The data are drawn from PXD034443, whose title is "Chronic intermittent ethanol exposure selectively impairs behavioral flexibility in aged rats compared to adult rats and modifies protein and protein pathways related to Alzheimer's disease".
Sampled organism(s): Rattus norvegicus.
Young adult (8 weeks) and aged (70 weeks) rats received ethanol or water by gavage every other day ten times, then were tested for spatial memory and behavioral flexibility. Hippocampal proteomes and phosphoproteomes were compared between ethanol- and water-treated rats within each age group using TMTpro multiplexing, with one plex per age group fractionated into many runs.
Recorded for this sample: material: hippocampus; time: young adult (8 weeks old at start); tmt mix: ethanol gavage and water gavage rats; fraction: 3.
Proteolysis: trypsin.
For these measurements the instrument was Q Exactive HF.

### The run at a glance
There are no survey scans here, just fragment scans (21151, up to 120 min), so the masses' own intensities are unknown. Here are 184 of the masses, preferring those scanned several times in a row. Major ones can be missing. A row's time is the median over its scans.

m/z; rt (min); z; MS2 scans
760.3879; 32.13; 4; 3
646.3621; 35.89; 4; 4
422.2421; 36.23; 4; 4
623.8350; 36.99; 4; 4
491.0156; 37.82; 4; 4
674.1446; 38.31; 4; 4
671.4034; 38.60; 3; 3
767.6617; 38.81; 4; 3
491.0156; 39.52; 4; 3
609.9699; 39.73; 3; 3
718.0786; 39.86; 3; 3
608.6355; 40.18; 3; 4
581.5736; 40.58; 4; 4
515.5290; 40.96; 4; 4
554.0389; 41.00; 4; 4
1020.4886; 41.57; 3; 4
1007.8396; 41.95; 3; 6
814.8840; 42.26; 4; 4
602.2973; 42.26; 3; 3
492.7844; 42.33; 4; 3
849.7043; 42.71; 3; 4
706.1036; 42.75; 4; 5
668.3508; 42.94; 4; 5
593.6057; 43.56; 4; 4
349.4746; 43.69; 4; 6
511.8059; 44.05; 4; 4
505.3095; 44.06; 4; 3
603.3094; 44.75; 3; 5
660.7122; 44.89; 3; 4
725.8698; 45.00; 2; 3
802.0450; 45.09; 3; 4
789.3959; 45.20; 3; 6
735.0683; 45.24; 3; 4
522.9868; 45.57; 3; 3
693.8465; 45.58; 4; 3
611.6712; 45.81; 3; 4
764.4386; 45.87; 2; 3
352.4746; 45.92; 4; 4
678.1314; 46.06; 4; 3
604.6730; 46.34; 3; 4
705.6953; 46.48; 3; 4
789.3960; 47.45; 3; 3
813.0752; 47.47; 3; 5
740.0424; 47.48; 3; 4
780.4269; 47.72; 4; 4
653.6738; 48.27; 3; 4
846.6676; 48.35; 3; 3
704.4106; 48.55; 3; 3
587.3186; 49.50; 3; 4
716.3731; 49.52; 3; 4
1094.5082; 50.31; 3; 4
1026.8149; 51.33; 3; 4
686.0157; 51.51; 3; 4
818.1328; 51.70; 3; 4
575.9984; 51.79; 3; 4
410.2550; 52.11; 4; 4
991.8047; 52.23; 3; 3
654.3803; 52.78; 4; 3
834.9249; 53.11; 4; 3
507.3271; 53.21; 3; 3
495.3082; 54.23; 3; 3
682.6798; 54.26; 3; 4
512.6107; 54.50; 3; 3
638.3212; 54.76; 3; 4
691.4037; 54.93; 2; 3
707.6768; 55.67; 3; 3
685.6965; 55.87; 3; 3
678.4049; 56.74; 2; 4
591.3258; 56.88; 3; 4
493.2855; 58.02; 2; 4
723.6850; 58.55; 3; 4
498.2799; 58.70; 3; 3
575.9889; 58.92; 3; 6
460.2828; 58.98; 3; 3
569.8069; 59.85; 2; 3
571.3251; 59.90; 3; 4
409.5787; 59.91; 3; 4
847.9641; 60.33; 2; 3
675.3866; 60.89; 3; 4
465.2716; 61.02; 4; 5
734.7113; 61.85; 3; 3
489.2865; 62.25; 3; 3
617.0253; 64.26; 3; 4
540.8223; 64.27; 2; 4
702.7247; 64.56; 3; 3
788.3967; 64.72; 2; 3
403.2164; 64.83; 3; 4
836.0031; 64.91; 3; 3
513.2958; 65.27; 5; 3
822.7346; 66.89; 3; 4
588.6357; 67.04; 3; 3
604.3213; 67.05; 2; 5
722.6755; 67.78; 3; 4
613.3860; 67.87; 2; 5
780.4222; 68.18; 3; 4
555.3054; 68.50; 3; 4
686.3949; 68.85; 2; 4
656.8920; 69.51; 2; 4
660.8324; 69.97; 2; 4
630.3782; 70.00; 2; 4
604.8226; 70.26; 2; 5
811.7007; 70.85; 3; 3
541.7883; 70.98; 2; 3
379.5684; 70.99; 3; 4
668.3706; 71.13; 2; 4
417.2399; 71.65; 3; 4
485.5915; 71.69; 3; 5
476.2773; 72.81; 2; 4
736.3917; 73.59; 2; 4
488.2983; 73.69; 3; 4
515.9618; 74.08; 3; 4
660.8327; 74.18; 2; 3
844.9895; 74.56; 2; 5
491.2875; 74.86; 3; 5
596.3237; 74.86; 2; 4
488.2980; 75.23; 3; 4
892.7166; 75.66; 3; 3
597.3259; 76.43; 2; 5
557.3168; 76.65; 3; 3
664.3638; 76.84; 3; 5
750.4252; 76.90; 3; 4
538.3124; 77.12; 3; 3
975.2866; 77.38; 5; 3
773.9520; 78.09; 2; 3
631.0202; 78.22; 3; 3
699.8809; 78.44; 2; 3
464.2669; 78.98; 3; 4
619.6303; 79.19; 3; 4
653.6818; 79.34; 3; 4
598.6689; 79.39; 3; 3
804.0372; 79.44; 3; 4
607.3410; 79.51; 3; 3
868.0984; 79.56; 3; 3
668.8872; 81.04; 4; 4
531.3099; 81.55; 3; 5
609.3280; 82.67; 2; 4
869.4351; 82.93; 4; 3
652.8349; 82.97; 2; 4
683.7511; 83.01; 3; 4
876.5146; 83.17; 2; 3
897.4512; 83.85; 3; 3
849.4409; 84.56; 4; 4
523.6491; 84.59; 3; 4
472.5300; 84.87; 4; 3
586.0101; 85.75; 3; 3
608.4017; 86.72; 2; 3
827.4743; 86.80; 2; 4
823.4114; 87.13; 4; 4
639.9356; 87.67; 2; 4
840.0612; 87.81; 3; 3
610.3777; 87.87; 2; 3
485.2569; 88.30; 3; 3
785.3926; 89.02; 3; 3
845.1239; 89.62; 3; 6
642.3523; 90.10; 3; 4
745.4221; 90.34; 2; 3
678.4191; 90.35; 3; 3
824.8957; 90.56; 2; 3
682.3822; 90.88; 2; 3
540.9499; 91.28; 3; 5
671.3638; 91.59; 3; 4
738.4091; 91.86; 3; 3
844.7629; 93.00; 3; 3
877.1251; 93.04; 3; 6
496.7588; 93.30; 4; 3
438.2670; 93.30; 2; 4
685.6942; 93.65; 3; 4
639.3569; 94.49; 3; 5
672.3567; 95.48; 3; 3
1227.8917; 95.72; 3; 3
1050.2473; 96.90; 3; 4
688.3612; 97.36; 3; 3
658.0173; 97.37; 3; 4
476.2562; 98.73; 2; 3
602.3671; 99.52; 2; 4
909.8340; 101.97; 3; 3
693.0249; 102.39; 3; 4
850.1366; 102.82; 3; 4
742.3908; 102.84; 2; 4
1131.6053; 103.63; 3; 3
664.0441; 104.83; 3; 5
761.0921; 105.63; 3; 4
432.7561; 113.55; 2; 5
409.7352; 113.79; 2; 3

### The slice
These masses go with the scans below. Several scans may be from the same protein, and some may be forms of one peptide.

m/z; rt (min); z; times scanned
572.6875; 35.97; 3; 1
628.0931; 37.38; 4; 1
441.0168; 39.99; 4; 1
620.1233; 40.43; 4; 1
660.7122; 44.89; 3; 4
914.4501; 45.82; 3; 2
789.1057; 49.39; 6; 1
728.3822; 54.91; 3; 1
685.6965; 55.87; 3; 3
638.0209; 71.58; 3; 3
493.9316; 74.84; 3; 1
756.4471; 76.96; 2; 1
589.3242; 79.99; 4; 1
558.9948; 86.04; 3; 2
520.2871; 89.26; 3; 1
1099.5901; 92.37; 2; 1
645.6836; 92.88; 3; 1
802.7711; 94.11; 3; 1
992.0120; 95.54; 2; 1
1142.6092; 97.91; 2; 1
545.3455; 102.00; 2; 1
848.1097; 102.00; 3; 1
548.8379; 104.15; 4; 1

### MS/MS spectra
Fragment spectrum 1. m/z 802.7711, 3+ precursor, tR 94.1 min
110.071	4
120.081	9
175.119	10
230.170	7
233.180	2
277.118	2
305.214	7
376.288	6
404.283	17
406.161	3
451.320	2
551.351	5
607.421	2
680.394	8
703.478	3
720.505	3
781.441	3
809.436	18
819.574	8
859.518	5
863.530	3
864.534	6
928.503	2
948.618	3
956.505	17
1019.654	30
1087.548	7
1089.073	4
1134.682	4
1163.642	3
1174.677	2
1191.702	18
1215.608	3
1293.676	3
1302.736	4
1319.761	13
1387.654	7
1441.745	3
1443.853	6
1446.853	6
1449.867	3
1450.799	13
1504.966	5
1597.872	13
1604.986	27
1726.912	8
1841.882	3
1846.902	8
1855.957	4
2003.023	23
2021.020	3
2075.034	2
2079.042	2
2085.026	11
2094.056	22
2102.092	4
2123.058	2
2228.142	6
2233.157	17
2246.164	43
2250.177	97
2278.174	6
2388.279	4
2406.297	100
Leading candidate: (tmtpro)-VFEEFMQGDAEVLK(tmtpro)R
Est. probability: 0.99
Fragment annotation: imm(F) = 120.081, y1 = 175.119, whole tag = 305.214, a1 = 376.288, b1 = 404.283, int(FEE) = 406.161, b2 = 551.351, y2 = 607.421, b3 = 680.394, y3-NH3 = 703.478, y3 = 720.505, a4 = 781.441, b4 = 809.436, y4 = 819.574, y5 = 948.618, b5 = 956.505, y6 = 1019.654, b6 = 1087.548, y7 = 1134.682, y8-NH3 = 1174.677, y8 = 1191.702, b7 = 1215.608, y9-NH3 = 1302.736, y9 = 1319.761, b9 = 1387.654, y10 = 1450.799, y11 = 1597.872, y12 = 1726.912, y13 = 1855.957, y14 = 2003.023, p = 2406.297

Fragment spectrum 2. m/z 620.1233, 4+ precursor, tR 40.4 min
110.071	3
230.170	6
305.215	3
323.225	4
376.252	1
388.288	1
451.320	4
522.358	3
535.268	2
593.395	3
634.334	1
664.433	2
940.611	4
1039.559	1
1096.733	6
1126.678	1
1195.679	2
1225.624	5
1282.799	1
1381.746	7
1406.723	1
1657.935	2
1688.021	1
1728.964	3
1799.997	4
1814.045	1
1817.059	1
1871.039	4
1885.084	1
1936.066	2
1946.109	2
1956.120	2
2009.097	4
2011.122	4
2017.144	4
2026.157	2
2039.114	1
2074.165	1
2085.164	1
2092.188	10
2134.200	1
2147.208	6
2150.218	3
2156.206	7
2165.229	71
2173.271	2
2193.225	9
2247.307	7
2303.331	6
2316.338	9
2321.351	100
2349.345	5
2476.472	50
Leading candidate: (tmtpro)-AEEK(tmtpro)EADK(tmtpro)AAAK(tmtpro)
Est. probability: 0.90
Fragment annotation: whole tag = 305.215, b1 = 376.252, y1 = 451.320, y2 = 522.358, y3 = 593.395, b3 = 634.334, y4 = 664.433, y5 = 1096.733, b5 = 1195.679, y7 = 1282.799, b7 = 1381.746, b8 = 1814.045, b9 = 1885.084, b10 = 1956.120

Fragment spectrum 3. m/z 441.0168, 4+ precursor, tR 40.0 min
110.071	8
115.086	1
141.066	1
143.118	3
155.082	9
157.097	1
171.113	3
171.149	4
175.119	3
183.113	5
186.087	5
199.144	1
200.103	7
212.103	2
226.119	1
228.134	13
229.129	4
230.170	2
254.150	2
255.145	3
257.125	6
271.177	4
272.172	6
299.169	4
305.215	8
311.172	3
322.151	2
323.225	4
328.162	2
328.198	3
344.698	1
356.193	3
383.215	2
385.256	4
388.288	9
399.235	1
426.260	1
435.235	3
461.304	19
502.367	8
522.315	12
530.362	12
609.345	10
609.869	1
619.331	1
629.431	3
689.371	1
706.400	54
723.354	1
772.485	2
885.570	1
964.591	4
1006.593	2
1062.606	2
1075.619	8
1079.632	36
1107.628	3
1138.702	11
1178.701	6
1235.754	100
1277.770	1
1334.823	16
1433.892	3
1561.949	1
Leading candidate: AGAGAVVPK(tmtpro)PSHLPR
Est. probability: 0.99
Fragment annotation: imm(H) = 110.071, int(AV-CO) = 143.118, int(AV) = 171.113, int(VV-CO) = 171.149, y1 = 175.119, int(GAG) = 186.087, int(VV) = 199.144, b3 = 200.103, int(GAV) = 228.134, a4 = 229.129, y2-NH3 = 255.145, b4 = 257.125, y2 = 272.172, whole tag = 305.215, int(PSH) = 322.151, b5 = 328.162, y6-H2O²⁺ = 344.698, y3 = 385.256, int(PSHL) = 435.235, int(PK(tmtpro)-CO) = 502.367, y4 = 522.315, int(PK(tmtpro)) = 530.362, y5 = 609.345, y8-NH3²⁺ = 609.869, int(VPK(tmtpro)) = 629.431, y6-NH3 = 689.371, y6 = 706.400, int(PK(tmtpro)PSHL) = 964.591, y7 = 1138.702, y8 = 1235.754, y9 = 1334.823, y10 = 1433.892, y12 = 1561.949

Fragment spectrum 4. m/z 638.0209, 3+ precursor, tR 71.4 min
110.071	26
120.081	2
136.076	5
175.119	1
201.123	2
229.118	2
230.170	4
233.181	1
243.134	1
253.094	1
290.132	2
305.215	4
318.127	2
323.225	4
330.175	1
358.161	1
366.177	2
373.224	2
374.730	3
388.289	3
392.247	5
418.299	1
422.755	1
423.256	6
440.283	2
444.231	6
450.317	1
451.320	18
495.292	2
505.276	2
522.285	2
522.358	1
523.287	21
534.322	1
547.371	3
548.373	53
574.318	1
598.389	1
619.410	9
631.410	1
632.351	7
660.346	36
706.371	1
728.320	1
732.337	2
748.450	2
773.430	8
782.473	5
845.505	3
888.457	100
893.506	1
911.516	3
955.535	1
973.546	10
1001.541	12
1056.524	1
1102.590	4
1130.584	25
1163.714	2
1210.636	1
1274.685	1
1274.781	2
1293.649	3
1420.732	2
Leading candidate: (tmtpro)-SMHLDIEYAPK(tmtpro)
Est. probability: 0.99
Fragment annotation: imm(H) = 110.071, imm(Y) = 136.076, int(LD-CO) = 201.123, int(LD) = 229.118, int(IE) = 243.134, whole tag = 305.215, int(DIE) = 358.161, int(HLD) = 366.177, b1 = 392.247, y1 = 451.320, a2 = 495.292, b2-H2O = 505.276, b2 = 523.287, y2 = 548.373, y3 = 619.410, p-NH3³⁺ = 632.351, b3 = 660.346, b4 = 773.430, y4 = 782.473, b5 = 888.457, y5-H2O = 893.506, y5 = 911.516, a6 = 973.546, b6 = 1001.541, a7 = 1102.590, b7 = 1130.584, b8 = 1293.649

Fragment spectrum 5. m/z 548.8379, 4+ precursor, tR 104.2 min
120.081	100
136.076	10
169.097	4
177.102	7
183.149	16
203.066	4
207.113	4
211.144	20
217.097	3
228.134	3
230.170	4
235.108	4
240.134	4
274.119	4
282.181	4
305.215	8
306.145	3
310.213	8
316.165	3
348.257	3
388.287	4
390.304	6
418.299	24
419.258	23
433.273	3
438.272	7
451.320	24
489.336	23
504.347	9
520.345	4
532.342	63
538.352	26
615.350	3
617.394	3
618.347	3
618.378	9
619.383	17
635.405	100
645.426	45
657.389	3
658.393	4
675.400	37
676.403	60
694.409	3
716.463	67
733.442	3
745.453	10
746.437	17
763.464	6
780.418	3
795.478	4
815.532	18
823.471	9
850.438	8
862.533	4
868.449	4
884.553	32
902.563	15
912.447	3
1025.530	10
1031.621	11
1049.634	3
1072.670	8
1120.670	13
Leading candidate: (tmtpro)-NILAVSFAPLVQPSK(tmtpro)
Est. probability: 0.99
Fragment annotation: imm(F) = 120.081, int(AP) = 169.097, int(PL-CO) = 183.149, int(SF-CO) = 207.113, int(PL) = 211.144, int(SF-H2O) = 217.097, int(VQ) = 228.134, int(SF) = 235.108, int(APL) = 282.181, whole tag = 305.215, int(SFA) = 306.145, int(PLV) = 310.213, int(FAP) = 316.165, b1 = 419.258, int(PLVQ) = 438.272, y1 = 451.320, a2 = 504.347, y2-H2O = 520.345, b2 = 532.342, y2 = 538.352, y3-H2O = 617.394, y3-NH3 = 618.378, y3 = 635.405, b3 = 645.426, b4 = 716.463, y4-H2O = 745.453, y4-NH3 = 746.437, y4 = 763.464, b5 = 815.532, y5 = 862.533, b6-H2O = 884.553, b6 = 902.563, b7-H2O = 1031.621, b7 = 1049.634, y7 = 1072.670, b8 = 1120.670

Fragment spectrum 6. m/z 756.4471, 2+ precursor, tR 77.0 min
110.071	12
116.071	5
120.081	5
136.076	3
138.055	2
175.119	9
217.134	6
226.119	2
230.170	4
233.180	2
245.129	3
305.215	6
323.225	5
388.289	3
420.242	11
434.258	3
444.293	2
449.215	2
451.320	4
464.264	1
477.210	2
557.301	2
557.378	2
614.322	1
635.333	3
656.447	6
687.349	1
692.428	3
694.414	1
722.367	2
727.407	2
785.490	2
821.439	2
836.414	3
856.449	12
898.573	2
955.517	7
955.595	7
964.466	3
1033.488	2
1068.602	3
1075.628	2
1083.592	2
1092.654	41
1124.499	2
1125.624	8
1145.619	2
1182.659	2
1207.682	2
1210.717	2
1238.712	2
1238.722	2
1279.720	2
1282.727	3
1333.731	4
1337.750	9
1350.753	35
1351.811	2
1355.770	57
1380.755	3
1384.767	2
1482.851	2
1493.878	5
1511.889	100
Leading candidate: (tmtpro)-DHGLEVLGLVR
Est. probability: 0.99
Fragment annotation: imm(H) = 110.071, y1 = 175.119, whole tag = 305.215, b1 = 420.242, y4 = 444.293, b2 = 557.301, y5 = 557.378, b3 = 614.322, y6 = 656.447, b4 = 727.407, y7 = 785.490, b5 = 856.449, y8 = 898.573, b6 = 955.517, y9 = 955.595, b7 = 1068.602, y10-NH3 = 1075.628, y10 = 1092.654, b8 = 1125.624, a9 = 1210.717, b9 = 1238.712, p = 1511.889

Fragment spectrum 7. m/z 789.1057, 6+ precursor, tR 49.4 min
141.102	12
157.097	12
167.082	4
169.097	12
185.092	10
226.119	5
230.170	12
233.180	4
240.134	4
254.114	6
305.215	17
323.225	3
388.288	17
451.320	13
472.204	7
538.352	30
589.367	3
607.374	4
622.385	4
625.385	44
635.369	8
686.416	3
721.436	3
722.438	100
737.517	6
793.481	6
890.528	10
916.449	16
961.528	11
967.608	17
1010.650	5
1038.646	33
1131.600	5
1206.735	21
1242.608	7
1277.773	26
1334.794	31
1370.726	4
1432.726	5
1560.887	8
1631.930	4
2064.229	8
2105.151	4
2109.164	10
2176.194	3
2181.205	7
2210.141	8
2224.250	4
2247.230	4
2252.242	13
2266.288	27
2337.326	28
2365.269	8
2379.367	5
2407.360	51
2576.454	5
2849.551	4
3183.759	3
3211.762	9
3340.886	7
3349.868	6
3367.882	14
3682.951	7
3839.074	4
Leading candidate: (tmtpro)-K(tmtpro)TEAPAAGPEAK(tmtpro)SDAAPAASDSK(tmtpro)PSSAEPAPSSK(tmtpro)
Est. probability: 0.99
Fragment annotation: int(AP-CO) = 141.102, int(PS-CO) = 157.097, int(PS-H2O) = 167.082, int(AP) = 169.097, int(PS) = 185.092, int(AGP) = 226.119, int(APA) = 240.134, whole tag = 305.215, y1 = 451.320, int(PSSAE) = 472.204, y2 = 538.352, y3-H2O = 607.374, y3 = 625.385, int(K(tmtpro)SD) = 635.369, y4 = 722.438, b1 = 737.517, y5 = 793.481, y6 = 890.528, b3 = 967.608, a4 = 1010.650, b4 = 1038.646, b6 = 1206.735, b7 = 1277.773, b8 = 1334.794, b10 = 1560.887, b11 = 1631.930, b12 = 2064.229, b14 = 2266.288, b15 = 2337.326, b18 = 2576.454, b21 = 2849.551

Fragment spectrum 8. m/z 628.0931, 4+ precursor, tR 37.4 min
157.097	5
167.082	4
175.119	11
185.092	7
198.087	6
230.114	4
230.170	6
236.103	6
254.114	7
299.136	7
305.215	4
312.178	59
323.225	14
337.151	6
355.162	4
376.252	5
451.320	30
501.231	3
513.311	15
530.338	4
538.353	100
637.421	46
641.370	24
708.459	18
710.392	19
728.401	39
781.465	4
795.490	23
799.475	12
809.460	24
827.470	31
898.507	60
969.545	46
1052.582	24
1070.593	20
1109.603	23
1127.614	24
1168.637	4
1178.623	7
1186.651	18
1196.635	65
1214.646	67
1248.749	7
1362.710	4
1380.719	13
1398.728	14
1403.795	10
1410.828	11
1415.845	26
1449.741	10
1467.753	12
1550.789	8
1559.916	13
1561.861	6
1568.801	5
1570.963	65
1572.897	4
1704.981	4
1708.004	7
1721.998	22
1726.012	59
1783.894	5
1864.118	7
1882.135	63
Leading candidate: (tmtpro)-AHQSVAATGSPSSTQSAVSK(tmtpro)
Est. probability: 0.99
Fragment annotation: int(SP-CO) = 157.097, int(SP-H2O) = 167.082, int(SP) = 185.092, int(TQ) = 230.114, whole tag = 305.215, b1 = 376.252, y1 = 451.320, int(PSSTQ) = 501.231, b2 = 513.311, y2 = 538.353, y3 = 637.421, b3 = 641.370, y4 = 708.459, b4-H2O = 710.392, b4 = 728.401, y5 = 795.490, a5 = 799.475, b5-H2O = 809.460, b5 = 827.470, b6 = 898.507, b7 = 969.545, b8-H2O = 1052.582, b8 = 1070.593, b9-H2O = 1109.603, b9 = 1127.614, a10 = 1186.651, b10-H2O = 1196.635, b10 = 1214.646, b12-H2O = 1380.719, b12 = 1398.728, b13-H2O = 1467.753, b14-H2O = 1568.801, b16-H2O = 1783.894

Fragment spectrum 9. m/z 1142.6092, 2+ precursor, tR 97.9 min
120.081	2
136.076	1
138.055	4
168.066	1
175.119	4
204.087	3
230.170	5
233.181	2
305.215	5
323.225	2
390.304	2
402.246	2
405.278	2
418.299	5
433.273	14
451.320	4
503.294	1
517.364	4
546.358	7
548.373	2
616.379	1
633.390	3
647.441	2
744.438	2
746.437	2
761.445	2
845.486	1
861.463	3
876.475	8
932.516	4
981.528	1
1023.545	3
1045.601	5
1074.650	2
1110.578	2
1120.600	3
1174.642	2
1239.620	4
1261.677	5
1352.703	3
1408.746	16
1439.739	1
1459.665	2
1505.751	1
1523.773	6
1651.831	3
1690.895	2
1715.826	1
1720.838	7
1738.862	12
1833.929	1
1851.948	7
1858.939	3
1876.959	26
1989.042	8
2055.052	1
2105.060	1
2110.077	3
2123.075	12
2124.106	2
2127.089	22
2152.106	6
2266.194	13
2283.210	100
Leading candidate: (tmtpro)-QISQDFSELSTQLTGVAR
Est. probability: 0.99
Fragment annotation: imm(F) = 120.081, y1 = 175.119, whole tag = 305.215, y4 = 402.246, a1 = 405.278, b1 = 433.273, y5 = 503.294, b2 = 546.358, y6 = 616.379, b3 = 633.390, y7 = 744.438, b4 = 761.445, y8 = 845.486, b5 = 876.475, y9 = 932.516, b6 = 1023.545, y10 = 1045.601, b7 = 1110.578, y11 = 1174.642, b8 = 1239.620, y12 = 1261.677, b9 = 1352.703, y13 = 1408.746, b10 = 1439.739, y14-H2O = 1505.751, y14 = 1523.773, y15 = 1651.831, y16-H2O = 1720.838, y16 = 1738.862, y17-H2O = 1833.929, y17 = 1851.948

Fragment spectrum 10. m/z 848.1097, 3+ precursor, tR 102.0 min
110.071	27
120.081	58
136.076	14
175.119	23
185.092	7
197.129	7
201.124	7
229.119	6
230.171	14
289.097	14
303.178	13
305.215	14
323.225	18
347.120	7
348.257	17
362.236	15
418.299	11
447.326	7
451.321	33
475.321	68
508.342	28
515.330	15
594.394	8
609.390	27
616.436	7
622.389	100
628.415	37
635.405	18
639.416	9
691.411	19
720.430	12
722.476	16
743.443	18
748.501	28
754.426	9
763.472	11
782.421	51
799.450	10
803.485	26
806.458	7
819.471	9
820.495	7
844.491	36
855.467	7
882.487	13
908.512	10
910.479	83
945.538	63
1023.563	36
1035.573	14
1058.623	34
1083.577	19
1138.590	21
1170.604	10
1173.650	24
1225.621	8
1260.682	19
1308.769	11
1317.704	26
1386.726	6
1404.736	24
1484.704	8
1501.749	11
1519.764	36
Leading candidate: (tmtpro)-GIFC(cam)QIDSGSDLTTDLIVQR
Est. probability: 0.99
Fragment annotation: imm(F) = 120.081, y1 = 175.119, int(ID-CO) = 201.124, int(ID) = 229.119, int(C(cam)Q) = 289.097, y2 = 303.178, whole tag = 305.215, int(DSGS) = 347.120, b1 = 362.236, a2 = 447.326, b2 = 475.321, y4 = 515.330, a3 = 594.394, b3 = 622.389, y5 = 628.415, y6 = 743.443, a4 = 754.426, b4 = 782.421, y7 = 844.491, a5 = 882.487, b5 = 910.479, y8 = 945.538, b6 = 1023.563, y9 = 1058.623, b7 = 1138.590, y10 = 1173.650, b8 = 1225.621, y11 = 1260.682, y12 = 1317.704, y13-H2O = 1386.726, y13 = 1404.736, b11 = 1484.704, y14-H2O = 1501.749, y14 = 1519.764

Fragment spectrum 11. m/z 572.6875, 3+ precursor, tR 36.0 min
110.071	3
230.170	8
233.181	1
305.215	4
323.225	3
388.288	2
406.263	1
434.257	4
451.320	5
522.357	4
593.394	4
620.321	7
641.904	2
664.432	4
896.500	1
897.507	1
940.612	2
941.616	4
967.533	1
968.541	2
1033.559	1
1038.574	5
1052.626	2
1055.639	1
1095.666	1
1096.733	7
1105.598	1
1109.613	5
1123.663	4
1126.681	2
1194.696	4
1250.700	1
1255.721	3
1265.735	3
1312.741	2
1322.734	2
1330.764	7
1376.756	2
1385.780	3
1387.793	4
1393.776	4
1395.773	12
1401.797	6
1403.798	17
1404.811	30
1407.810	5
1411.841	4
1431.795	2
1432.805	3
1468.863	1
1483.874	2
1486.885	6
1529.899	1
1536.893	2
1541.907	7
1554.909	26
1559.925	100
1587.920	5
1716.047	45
Relative to scan 2, the neutral mass is about 761.42 Da lighter. Recurring here: scan 2's y1, y2, y3, y4 and y5. Shifted by that mass: that scan's b5 to 434.257 (b1 here), b7 to 620.321 (b3 here), b8 to 1052.626 (b4 here), b9 to 1123.663 (b5 here), b10 to 1194.696 (b6 here).
Leading candidate: (tmtpro)-EADK(tmtpro)AAAK(tmtpro)
Est. probability: 0.90
Fragment annotation: whole tag = 305.215, a1 = 406.263, b1 = 434.257, y1 = 451.320, y2 = 522.357, y3 = 593.394, b3 = 620.321, y7²⁺ = 641.904, y4 = 664.432, b4 = 1052.626, a5 = 1095.666, y5 = 1096.733, b5 = 1123.663, b6 = 1194.696, b7 = 1265.735, p = 1716.047

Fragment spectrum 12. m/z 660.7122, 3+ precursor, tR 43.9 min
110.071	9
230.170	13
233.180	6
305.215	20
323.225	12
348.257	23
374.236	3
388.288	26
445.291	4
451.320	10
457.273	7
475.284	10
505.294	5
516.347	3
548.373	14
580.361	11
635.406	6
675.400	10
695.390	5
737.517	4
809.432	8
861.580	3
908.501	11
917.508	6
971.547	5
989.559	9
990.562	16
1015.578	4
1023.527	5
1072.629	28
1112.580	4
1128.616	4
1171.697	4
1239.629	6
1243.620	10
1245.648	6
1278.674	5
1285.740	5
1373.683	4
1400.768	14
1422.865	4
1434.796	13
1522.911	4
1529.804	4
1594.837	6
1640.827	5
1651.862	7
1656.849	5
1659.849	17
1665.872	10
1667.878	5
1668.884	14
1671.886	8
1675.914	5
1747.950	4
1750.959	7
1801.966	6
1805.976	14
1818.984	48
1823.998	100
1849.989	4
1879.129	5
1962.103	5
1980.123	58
Leading candidate: (tmtpro)-K(tmtpro)GYN(deam)VNDEK(tmtpro)
Est. probability: 0.99
Fragment annotation: whole tag = 305.215, y1 = 451.320, y2 = 580.361, y3 = 695.390, b1 = 737.517, y4 = 809.432, y5 = 908.501, p²⁺ = 990.562, y6 = 1023.527, b4 = 1072.629, b5 = 1171.697, y8 = 1243.620, b6 = 1285.740, b7 = 1400.768, b8 = 1529.804, p = 1980.123

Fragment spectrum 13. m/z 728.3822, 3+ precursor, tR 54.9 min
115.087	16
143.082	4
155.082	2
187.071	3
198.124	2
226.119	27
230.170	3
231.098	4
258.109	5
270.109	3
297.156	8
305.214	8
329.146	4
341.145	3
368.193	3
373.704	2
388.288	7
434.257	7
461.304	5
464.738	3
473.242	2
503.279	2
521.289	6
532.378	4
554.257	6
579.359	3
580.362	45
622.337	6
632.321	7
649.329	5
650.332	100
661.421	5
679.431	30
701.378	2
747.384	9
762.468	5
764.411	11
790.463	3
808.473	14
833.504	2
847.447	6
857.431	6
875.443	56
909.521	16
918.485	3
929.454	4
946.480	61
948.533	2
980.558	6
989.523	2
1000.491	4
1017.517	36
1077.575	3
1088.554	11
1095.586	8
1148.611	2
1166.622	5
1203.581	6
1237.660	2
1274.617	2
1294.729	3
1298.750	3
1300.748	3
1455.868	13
Leading candidate: (tmtpro)-ESEPQAAADATEVK(tmtpro)E
Est. probability: 0.99
Fragment annotation: int(AA-CO) = 115.087, int(AA) = 143.082, int(AD) = 187.071, int(PQ-CO) = 198.124, int(PQ) = 226.119, int(TE) = 231.098, int(AAD) = 258.109, int(PQA) = 297.156, whole tag = 305.214, int(AAAD) = 329.146, int(PQAA) = 368.193, b1 = 434.257, b2-H2O = 503.279, b2 = 521.289, int(VK(tmtpro)) = 532.378, int(PQAAAD) = 554.257, y2 = 580.362, a3 = 622.337, b3-H2O = 632.321, b3 = 650.332, y3-H2O = 661.421, y3 = 679.431, b4 = 747.384, int(TEVK(tmtpro)) = 762.468, y4-H2O = 790.463, y4 = 808.473, a5 = 847.447, b5-H2O = 857.431, b5 = 875.443, y5 = 909.521, a6 = 918.485, b6-NH3 = 929.454, b6 = 946.480, y6 = 980.558, a7 = 989.523, b7-NH3 = 1000.491, b7 = 1017.517, y7-H2O = 1077.575, b8 = 1088.554, y7 = 1095.586, y8-H2O = 1148.611, y8 = 1166.622, b9 = 1203.581, y9 = 1237.660, b10 = 1274.617

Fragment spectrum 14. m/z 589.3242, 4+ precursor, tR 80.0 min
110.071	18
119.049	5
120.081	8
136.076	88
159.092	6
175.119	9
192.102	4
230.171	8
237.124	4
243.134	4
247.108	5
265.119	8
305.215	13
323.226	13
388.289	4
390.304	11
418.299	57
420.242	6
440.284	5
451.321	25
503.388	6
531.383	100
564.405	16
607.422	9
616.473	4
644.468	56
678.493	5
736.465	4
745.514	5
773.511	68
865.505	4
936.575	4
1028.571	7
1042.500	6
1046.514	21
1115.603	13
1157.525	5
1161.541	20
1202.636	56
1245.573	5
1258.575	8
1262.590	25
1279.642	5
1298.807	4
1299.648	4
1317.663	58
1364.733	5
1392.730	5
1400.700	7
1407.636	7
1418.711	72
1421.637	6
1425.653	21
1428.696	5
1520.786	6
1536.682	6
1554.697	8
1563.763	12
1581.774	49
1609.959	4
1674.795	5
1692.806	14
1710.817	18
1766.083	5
Leading candidate: (tmtpro)-LLLEYTDSSYEEK(tmtpro)R
Est. probability: 0.99
Fragment annotation: imm(Y) = 136.076, y1 = 175.119, int(YT-CO) = 237.124, int(LE) = 243.134, int(YT-H2O) = 247.108, int(YT) = 265.119, whole tag = 305.215, a1 = 390.304, b1 = 418.299, a2 = 503.388, b2 = 531.383, y2 = 607.422, a3 = 616.473, b3 = 644.468, y3 = 736.465, a4 = 745.514, b4 = 773.511, y4 = 865.505, b5 = 936.575, y5 = 1028.571, y6 = 1115.603, y7 = 1202.636, y8-H2O = 1299.648, y8 = 1317.663, y9-H2O = 1400.700, y9 = 1418.711, y10-H2O = 1563.763, y10 = 1581.774, y11-H2O = 1692.806, y11 = 1710.817

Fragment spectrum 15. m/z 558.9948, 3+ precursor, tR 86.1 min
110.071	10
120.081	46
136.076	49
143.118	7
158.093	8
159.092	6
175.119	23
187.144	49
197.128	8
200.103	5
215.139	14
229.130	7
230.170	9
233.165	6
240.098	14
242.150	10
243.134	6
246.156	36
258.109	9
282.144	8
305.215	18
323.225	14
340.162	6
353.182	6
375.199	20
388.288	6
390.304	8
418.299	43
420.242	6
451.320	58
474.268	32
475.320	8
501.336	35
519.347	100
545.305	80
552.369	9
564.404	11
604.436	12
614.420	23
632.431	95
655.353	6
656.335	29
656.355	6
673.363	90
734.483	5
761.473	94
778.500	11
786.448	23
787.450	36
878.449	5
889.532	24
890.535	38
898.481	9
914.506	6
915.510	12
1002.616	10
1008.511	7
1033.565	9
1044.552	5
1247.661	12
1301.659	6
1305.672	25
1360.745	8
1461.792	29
Leading candidate: (tmtpro)-LTLEQLQAVEAR
Est. probability: 0.99
Fragment annotation: y1-NH3 = 158.093, y1 = 175.119, int(TL-CO) = 187.144, int(TL-H2O) = 197.128, int(QA) = 200.103, int(TL) = 215.139, y2-NH3 = 229.130, int(EQ-H2O) = 240.098, int(QL) = 242.150, int(LE) = 243.134, y2 = 246.156, int(EQ) = 258.109, whole tag = 305.215, y3 = 375.199, a1 = 390.304, b1 = 418.299, y4 = 474.268, b2-H2O = 501.336, b2 = 519.347, y5 = 545.305, a3 = 604.436, b3-H2O = 614.420, b3 = 632.431, y6-H2O = 655.353, y6-NH3 = 656.335, y6 = 673.363, b4 = 761.473, y7 = 786.448, b5 = 889.532, y8 = 914.506, b6 = 1002.616

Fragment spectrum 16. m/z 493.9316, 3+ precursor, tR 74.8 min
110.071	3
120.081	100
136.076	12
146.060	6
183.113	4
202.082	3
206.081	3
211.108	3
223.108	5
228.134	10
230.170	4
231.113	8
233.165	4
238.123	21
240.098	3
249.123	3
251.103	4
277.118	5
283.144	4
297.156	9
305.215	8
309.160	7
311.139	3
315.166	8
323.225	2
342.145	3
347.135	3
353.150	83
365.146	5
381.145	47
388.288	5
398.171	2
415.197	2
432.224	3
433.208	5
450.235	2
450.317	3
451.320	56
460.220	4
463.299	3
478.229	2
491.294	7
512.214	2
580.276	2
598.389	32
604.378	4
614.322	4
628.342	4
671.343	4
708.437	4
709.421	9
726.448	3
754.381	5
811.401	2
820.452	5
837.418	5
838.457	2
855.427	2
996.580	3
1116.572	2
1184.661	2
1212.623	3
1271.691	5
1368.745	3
Leading candidate: LNSYFEQFK(tmtpro)
Est. probability: 0.99
Fragment annotation: imm(F) = 120.081, imm(Y) = 136.076, int(NS) = 202.082, b2-NH3 = 211.108, int(SY-CO) = 223.108, b2 = 228.134, int(FE-CO) = 249.123, int(SY) = 251.103, int(FE) = 277.118, int(YF-CO) = 283.144, b3-H2O = 297.156, whole tag = 305.215, int(YF) = 311.139, b3 = 315.166, int(NSY-H2O) = 347.135, int(NSY) = 365.146, int(SYF) = 398.171, a4 = 450.235, y1 = 451.320, b4-H2O = 460.220, b4 = 478.229, int(NSYF) = 512.214, y2 = 598.389, y3-H2O = 708.437, y3-NH3 = 709.421, y3 = 726.448, y4-NH3 = 838.457

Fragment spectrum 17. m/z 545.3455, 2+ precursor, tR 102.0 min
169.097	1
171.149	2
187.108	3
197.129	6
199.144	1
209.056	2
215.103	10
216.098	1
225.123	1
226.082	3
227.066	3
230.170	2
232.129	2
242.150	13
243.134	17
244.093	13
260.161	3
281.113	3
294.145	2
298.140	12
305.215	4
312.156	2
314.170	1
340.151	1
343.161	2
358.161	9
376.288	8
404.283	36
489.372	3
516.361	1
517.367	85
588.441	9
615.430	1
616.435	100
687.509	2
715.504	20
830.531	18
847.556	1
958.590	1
Leading candidate: unidentified

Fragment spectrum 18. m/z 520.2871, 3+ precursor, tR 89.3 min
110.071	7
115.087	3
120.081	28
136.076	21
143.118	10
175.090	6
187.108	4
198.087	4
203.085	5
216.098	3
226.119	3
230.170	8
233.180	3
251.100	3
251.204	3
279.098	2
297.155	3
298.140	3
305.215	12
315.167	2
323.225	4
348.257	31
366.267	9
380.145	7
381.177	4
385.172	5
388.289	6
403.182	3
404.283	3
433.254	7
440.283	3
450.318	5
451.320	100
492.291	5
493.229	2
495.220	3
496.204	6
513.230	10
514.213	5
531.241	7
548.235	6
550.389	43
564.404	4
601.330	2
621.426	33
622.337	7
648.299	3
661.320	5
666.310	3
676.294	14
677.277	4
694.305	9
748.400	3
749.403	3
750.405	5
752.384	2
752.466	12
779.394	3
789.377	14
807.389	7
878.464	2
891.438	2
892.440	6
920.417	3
Leading candidate: QSVTDYLMAVK(tmtpro)
Est. probability: 0.99
Fragment annotation: imm(Y) = 136.076, int(MA-CO) = 175.090, int(SV) = 187.108, b2-H2O = 198.087, int(MA) = 203.085, b2 = 216.098, int(DY) = 279.098, b3-H2O = 297.155, b3-NH3 = 298.140, whole tag = 305.215, b3 = 315.167, int(TDY) = 380.145, int(SVTD) = 403.182, y1 = 451.320, int(TDYL) = 493.229, b5-H2O = 513.230, b5-NH3 = 514.213, b5 = 531.241, y2 = 550.389, y3 = 621.426, a6 = 666.310, b6-H2O = 676.294, b6-NH3 = 677.277, b6 = 694.305, y4 = 752.466, a7 = 779.394, b7-H2O = 789.377, b7 = 807.389, b8-H2O = 920.417

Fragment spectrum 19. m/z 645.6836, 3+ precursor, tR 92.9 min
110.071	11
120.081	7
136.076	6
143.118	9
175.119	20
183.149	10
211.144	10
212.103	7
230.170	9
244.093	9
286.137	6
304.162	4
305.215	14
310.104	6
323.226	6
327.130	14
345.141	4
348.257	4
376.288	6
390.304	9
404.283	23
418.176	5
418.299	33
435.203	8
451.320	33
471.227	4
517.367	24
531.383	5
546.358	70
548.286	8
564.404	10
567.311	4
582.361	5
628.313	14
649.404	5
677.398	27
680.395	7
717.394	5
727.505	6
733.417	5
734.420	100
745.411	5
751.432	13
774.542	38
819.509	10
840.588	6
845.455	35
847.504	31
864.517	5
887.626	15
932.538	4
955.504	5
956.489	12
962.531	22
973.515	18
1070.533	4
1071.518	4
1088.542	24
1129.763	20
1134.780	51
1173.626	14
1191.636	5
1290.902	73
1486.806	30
Leading candidate: (tmtpro)-IQMGIDQTVPLMER
Est. probability: 0.99
Fragment annotation: y1 = 175.119, int(PL-CO) = 183.149, int(PL) = 211.144, int(DQ) = 244.093, y2 = 304.162, whole tag = 305.215, int(DQT-H2O) = 327.130, int(DQT) = 345.141, a1 = 390.304, y3-NH3 = 418.176, b1 = 418.299, y3 = 435.203, int(PLME) = 471.227, b2 = 546.358, y4 = 548.286, y5-NH3 = 628.313, a3 = 649.404, b3 = 677.398, b4-NH3 = 717.394, b4 = 734.420, a5 = 819.509, y7 = 845.455, b5 = 847.504, y8-H2O = 955.504, y8-NH3 = 956.489, b6 = 962.531, y8 = 973.515, y9-H2O = 1070.533, y9-NH3 = 1071.518, y9 = 1088.542, b8-H2O = 1173.626, b8 = 1191.636

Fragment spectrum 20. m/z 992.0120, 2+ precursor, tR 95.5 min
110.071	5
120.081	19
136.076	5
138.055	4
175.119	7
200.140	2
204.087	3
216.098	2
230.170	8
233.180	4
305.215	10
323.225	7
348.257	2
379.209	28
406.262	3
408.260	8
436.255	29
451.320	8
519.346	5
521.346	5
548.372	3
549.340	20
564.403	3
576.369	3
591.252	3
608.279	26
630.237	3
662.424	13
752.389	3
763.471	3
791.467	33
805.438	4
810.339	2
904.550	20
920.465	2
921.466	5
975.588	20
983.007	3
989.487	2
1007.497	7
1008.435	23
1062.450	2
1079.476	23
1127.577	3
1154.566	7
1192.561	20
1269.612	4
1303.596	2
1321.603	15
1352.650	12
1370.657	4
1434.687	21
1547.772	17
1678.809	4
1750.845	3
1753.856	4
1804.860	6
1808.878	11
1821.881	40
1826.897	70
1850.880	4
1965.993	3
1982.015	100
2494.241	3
Leading candidate: (tmtpro)-MILEIAPTSDNDFGR
Est. probability: 0.99
Fragment annotation: imm(F) = 120.081, y1 = 175.119, whole tag = 305.215, y3 = 379.209, a1 = 408.260, b1 = 436.255, a2 = 521.346, b2 = 549.340, y5-NH3 = 591.252, y5 = 608.279, int(PTSDND) = 630.237, b3 = 662.424, a4 = 763.471, b4 = 791.467, y7 = 810.339, b5 = 904.550, b6 = 975.588, p-H2O²⁺ = 983.007, y9 = 1008.435, y10-NH3 = 1062.450, y10 = 1079.476, y11 = 1192.561, y12-H2O = 1303.596, y12 = 1321.603, y13 = 1434.687, y14 = 1547.772

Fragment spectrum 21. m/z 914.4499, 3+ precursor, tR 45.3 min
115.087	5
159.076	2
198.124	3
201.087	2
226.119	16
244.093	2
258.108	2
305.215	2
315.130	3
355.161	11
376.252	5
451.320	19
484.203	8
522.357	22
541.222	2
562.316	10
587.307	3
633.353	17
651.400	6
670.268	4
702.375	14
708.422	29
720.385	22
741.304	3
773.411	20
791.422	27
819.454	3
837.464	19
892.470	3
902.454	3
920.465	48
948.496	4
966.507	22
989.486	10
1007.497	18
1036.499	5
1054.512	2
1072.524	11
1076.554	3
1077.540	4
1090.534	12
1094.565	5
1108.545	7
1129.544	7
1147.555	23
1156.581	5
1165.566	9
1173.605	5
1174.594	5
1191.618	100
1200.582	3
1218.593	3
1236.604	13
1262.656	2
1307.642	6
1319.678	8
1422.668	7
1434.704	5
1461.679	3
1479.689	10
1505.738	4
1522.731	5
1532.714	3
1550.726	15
Leading candidate: (tmtpro)-AGEASAESTGAADGAPQEEGEAK(tmtpro)
Est. probability: 0.99
Fragment annotation: int(AS) = 159.076, int(PQ-CO) = 198.124, int(EA) = 201.087, int(PQ) = 226.119, int(ADG) = 244.093, int(QE) = 258.108, whole tag = 305.215, int(GAAD) = 315.130, int(PQE) = 355.161, b1 = 376.252, y1 = 451.320, int(PQEE) = 484.203, y2 = 522.357, int(PQEEG) = 541.222, b3 = 562.316, y8-H2O²⁺ = 587.307, b4 = 633.353, y3 = 651.400, int(PQEEGE) = 670.268, b5-H2O = 702.375, y4 = 708.422, b5 = 720.385, b6-H2O = 773.411, b6 = 791.422, y5-H2O = 819.454, y5 = 837.464, a7 = 892.470, b7-H2O = 902.454, b7 = 920.465, y6-H2O = 948.496, y6 = 966.507, b8-H2O = 989.486, b8 = 1007.497, y7-H2O = 1076.554, y7-NH3 = 1077.540, y7 = 1094.565, b9 = 1108.545, b10-H2O = 1147.555, b10 = 1165.566, y8-H2O = 1173.605, y8-NH3 = 1174.594, y8 = 1191.618, b11-H2O = 1218.593, b11 = 1236.604, y9 = 1262.656, b12 = 1307.642, y10 = 1319.678, b13 = 1422.668, y11 = 1434.704, b14-H2O = 1461.679, b14 = 1479.689, y12 = 1505.738, a15 = 1522.731, b15-H2O = 1532.714, b15 = 1550.726

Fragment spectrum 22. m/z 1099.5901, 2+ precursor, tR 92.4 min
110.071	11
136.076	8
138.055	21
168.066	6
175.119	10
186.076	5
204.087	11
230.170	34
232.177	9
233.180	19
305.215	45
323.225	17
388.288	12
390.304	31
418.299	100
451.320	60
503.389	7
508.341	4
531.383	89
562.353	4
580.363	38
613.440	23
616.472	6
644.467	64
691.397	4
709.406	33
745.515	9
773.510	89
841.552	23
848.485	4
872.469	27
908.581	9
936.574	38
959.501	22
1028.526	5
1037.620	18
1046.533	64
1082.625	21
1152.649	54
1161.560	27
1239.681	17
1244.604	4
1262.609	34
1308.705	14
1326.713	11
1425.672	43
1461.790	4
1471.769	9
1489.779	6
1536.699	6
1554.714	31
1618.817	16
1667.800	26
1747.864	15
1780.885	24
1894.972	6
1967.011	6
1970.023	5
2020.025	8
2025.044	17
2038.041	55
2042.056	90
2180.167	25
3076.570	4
Compared with scan 14, the neutral mass is about 156.10 Da lighter. Recurring here: scan 14's b1, b2, b3, b4 and b5. Shifted by that mass: that scan's y2 to 451.320 (y1 here), y3 to 580.363 (y2 here), y4 to 709.406 (y3 here), y5 to 872.469 (y4 here), y6 to 959.501 (y5 here).
Leading candidate: (tmtpro)-LLLEYTDSSYEEK(tmtpro)
Est. probability: 0.99
Fragment annotation: imm(Y) = 136.076, whole tag = 305.215, a1 = 390.304, b1 = 418.299, y1 = 451.320, a2 = 503.389, b2 = 531.383, y2-H2O = 562.353, y2 = 580.363, a3 = 616.472, b3 = 644.467, y3-H2O = 691.397, y3 = 709.406, a4 = 745.515, b4 = 773.510, y4 = 872.469, a5 = 908.581, b5 = 936.574, y5 = 959.501, y6-H2O = 1028.526, b6 = 1037.620, y6 = 1046.533, b7 = 1152.649, y7 = 1161.560, b8 = 1239.681, y8-H2O = 1244.604, y8 = 1262.609, b9-H2O = 1308.705, b9 = 1326.713, y9 = 1425.672, a10 = 1461.790, b10-H2O = 1471.769, b10 = 1489.779, y10-H2O = 1536.699, y10 = 1554.714, b11 = 1618.817, y11 = 1667.800, b12 = 1747.864, y12 = 1780.885

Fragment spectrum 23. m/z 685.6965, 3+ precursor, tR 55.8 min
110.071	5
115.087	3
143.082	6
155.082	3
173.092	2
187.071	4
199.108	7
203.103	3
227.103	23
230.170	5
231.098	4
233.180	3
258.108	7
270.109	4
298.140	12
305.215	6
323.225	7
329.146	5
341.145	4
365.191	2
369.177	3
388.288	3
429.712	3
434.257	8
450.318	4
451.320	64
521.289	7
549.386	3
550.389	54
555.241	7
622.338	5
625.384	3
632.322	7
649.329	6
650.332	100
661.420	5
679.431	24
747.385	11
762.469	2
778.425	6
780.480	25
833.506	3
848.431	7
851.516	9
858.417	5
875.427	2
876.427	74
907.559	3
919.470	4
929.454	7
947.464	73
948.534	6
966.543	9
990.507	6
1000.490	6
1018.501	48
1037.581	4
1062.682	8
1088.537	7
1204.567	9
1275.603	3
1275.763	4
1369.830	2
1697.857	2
Relative to scan 13, the neutral mass is about 128.06 Da lighter. Shared peaks include that scan's b1, b2, b3 and b4.
Leading candidate: (tmtpro)-ESEPQ(deam)AAADATEVK(tmtpro)
Est. probability: 0.99
Fragment annotation: int(AA-CO) = 115.087, int(AA) = 143.082, int(AT-H2O) = 155.082, int(AT) = 173.092, int(AD) = 187.071, int(EP-CO) = 199.108, int(TE-CO) = 203.103, int(EP) = 227.103, int(TE) = 231.098, int(AAD) = 258.108, int(PQ(deam)A) = 298.140, whole tag = 305.215, int(AAAD) = 329.146, int(PQ(deam)AA) = 369.177, b1 = 434.257, y1 = 451.320, b2 = 521.289, y2 = 550.389, int(PQ(deam)AAAD) = 555.241, a3 = 622.338, b3-H2O = 632.322, b3 = 650.332, y3-H2O = 661.420, y3 = 679.431, b4 = 747.385, y4-H2O = 762.469, y4 = 780.480, y5-H2O = 833.506, a5 = 848.431, y5 = 851.516, b5-H2O = 858.417, b5 = 876.427, a6 = 919.470, b6-H2O = 929.454, b6 = 947.464, y6-H2O = 948.534, y6 = 966.543, a7 = 990.507, b7-H2O = 1000.490, b7 = 1018.501, y7 = 1037.581, b9 = 1204.567, b10 = 1275.603

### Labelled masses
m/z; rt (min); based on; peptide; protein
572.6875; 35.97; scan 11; (tmtpro)-EADK(tmtpro)AAAK(tmtpro); Basp1
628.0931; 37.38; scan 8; (tmtpro)-AHQSVAATGSPSSTQSAVSK(tmtpro); Ndufs7
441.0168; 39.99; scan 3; AGAGAVVPK(tmtpro)PSHLPR; Ndufs7
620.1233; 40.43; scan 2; (tmtpro)-AEEK(tmtpro)EADK(tmtpro)AAAK(tmtpro); Basp1
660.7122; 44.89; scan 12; (tmtpro)-K(tmtpro)GYN(deam)VNDEK(tmtpro); Basp1
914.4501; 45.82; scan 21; (tmtpro)-AGEASAESTGAADGAPQEEGEAK(tmtpro); Basp1
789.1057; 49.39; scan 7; (tmtpro)-K(tmtpro)TEAPAAGPEAK(tmtpro)SDAAPAASDSK(tmtpro)PSSAEPAPSSK(tmtpro); a variant or close relative of Basp1
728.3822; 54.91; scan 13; (tmtpro)-ESEPQAAADATEVK(tmtpro)E; Basp1
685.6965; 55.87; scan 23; (tmtpro)-ESEPQ(deam)AAADATEVK(tmtpro); Basp1
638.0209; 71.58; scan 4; (tmtpro)-SMHLDIEYAPK(tmtpro); Ncam2
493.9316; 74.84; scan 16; LNSYFEQFK(tmtpro); Inpp4a
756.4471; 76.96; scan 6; (tmtpro)-DHGLEVLGLVR; Nudt16
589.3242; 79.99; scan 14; (tmtpro)-LLLEYTDSSYEEK(tmtpro)R; Gstm1 (or a close relative)
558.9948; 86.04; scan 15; (tmtpro)-LTLEQLQAVEAR; Nudt16
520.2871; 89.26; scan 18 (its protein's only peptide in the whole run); QSVTDYLMAVK(tmtpro); Mtmr7 (rests on one peptide)
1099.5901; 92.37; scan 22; (tmtpro)-LLLEYTDSSYEEK(tmtpro); Gstm1 (or a close relative)
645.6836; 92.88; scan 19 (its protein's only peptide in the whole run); (tmtpro)-IQMGIDQTVPLMER; Borcs5 (rests on one peptide)
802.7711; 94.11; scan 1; (tmtpro)-VFEEFMQGDAEVLK(tmtpro)R; Itpka
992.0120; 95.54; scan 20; (tmtpro)-MILEIAPTSDNDFGR; Ncam2
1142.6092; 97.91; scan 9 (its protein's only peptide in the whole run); (tmtpro)-QISQDFSELSTQLTGVAR; Mon1a (rests on one peptide)
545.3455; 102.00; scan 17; unknown; -
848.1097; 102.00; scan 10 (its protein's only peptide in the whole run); (tmtpro)-GIFC(cam)QIDSGSDLTTDLIVQR; Pcyt2 (rests on one peptide)
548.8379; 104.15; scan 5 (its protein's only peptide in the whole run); (tmtpro)-NILAVSFAPLVQPSK(tmtpro); Pcmtd1 (rests on one peptide)

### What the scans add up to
- Scans 2, 7, 11, 12, 13, 21 and 23: 7 peptides of Brain acid soluble protein 1 (Basp1, Q05175) or of its close relatives.
- Scans 3 and 8: 2 peptides of NADH dehydrogenase [ubiquinone] iron-sulfur protein 7, mitochondrial (Ndufs7, A6K8N6). These scans cover residues 28-62 of its 218 residues.
- Scans 4 and 20: 2 peptides of Neural cell adhesion molecule 2 (Ncam2, A0ABK0LEM6). These scans cover residues 392-402 and 458-472 of its 837 residues.
- Scans 6 and 15: 2 peptides of U8 snoRNA-decapping enzyme (Nudt16, G3V7P6). These scans cover residues 138-149 and 155-165 of its 218 residues.
- Scans 14 and 22: 2 peptides of Glutathione S-transferase Mu 1 (Gstm1, P04905). These scans cover residues 19-32 of its 218 residues. Each could also come from a close relative.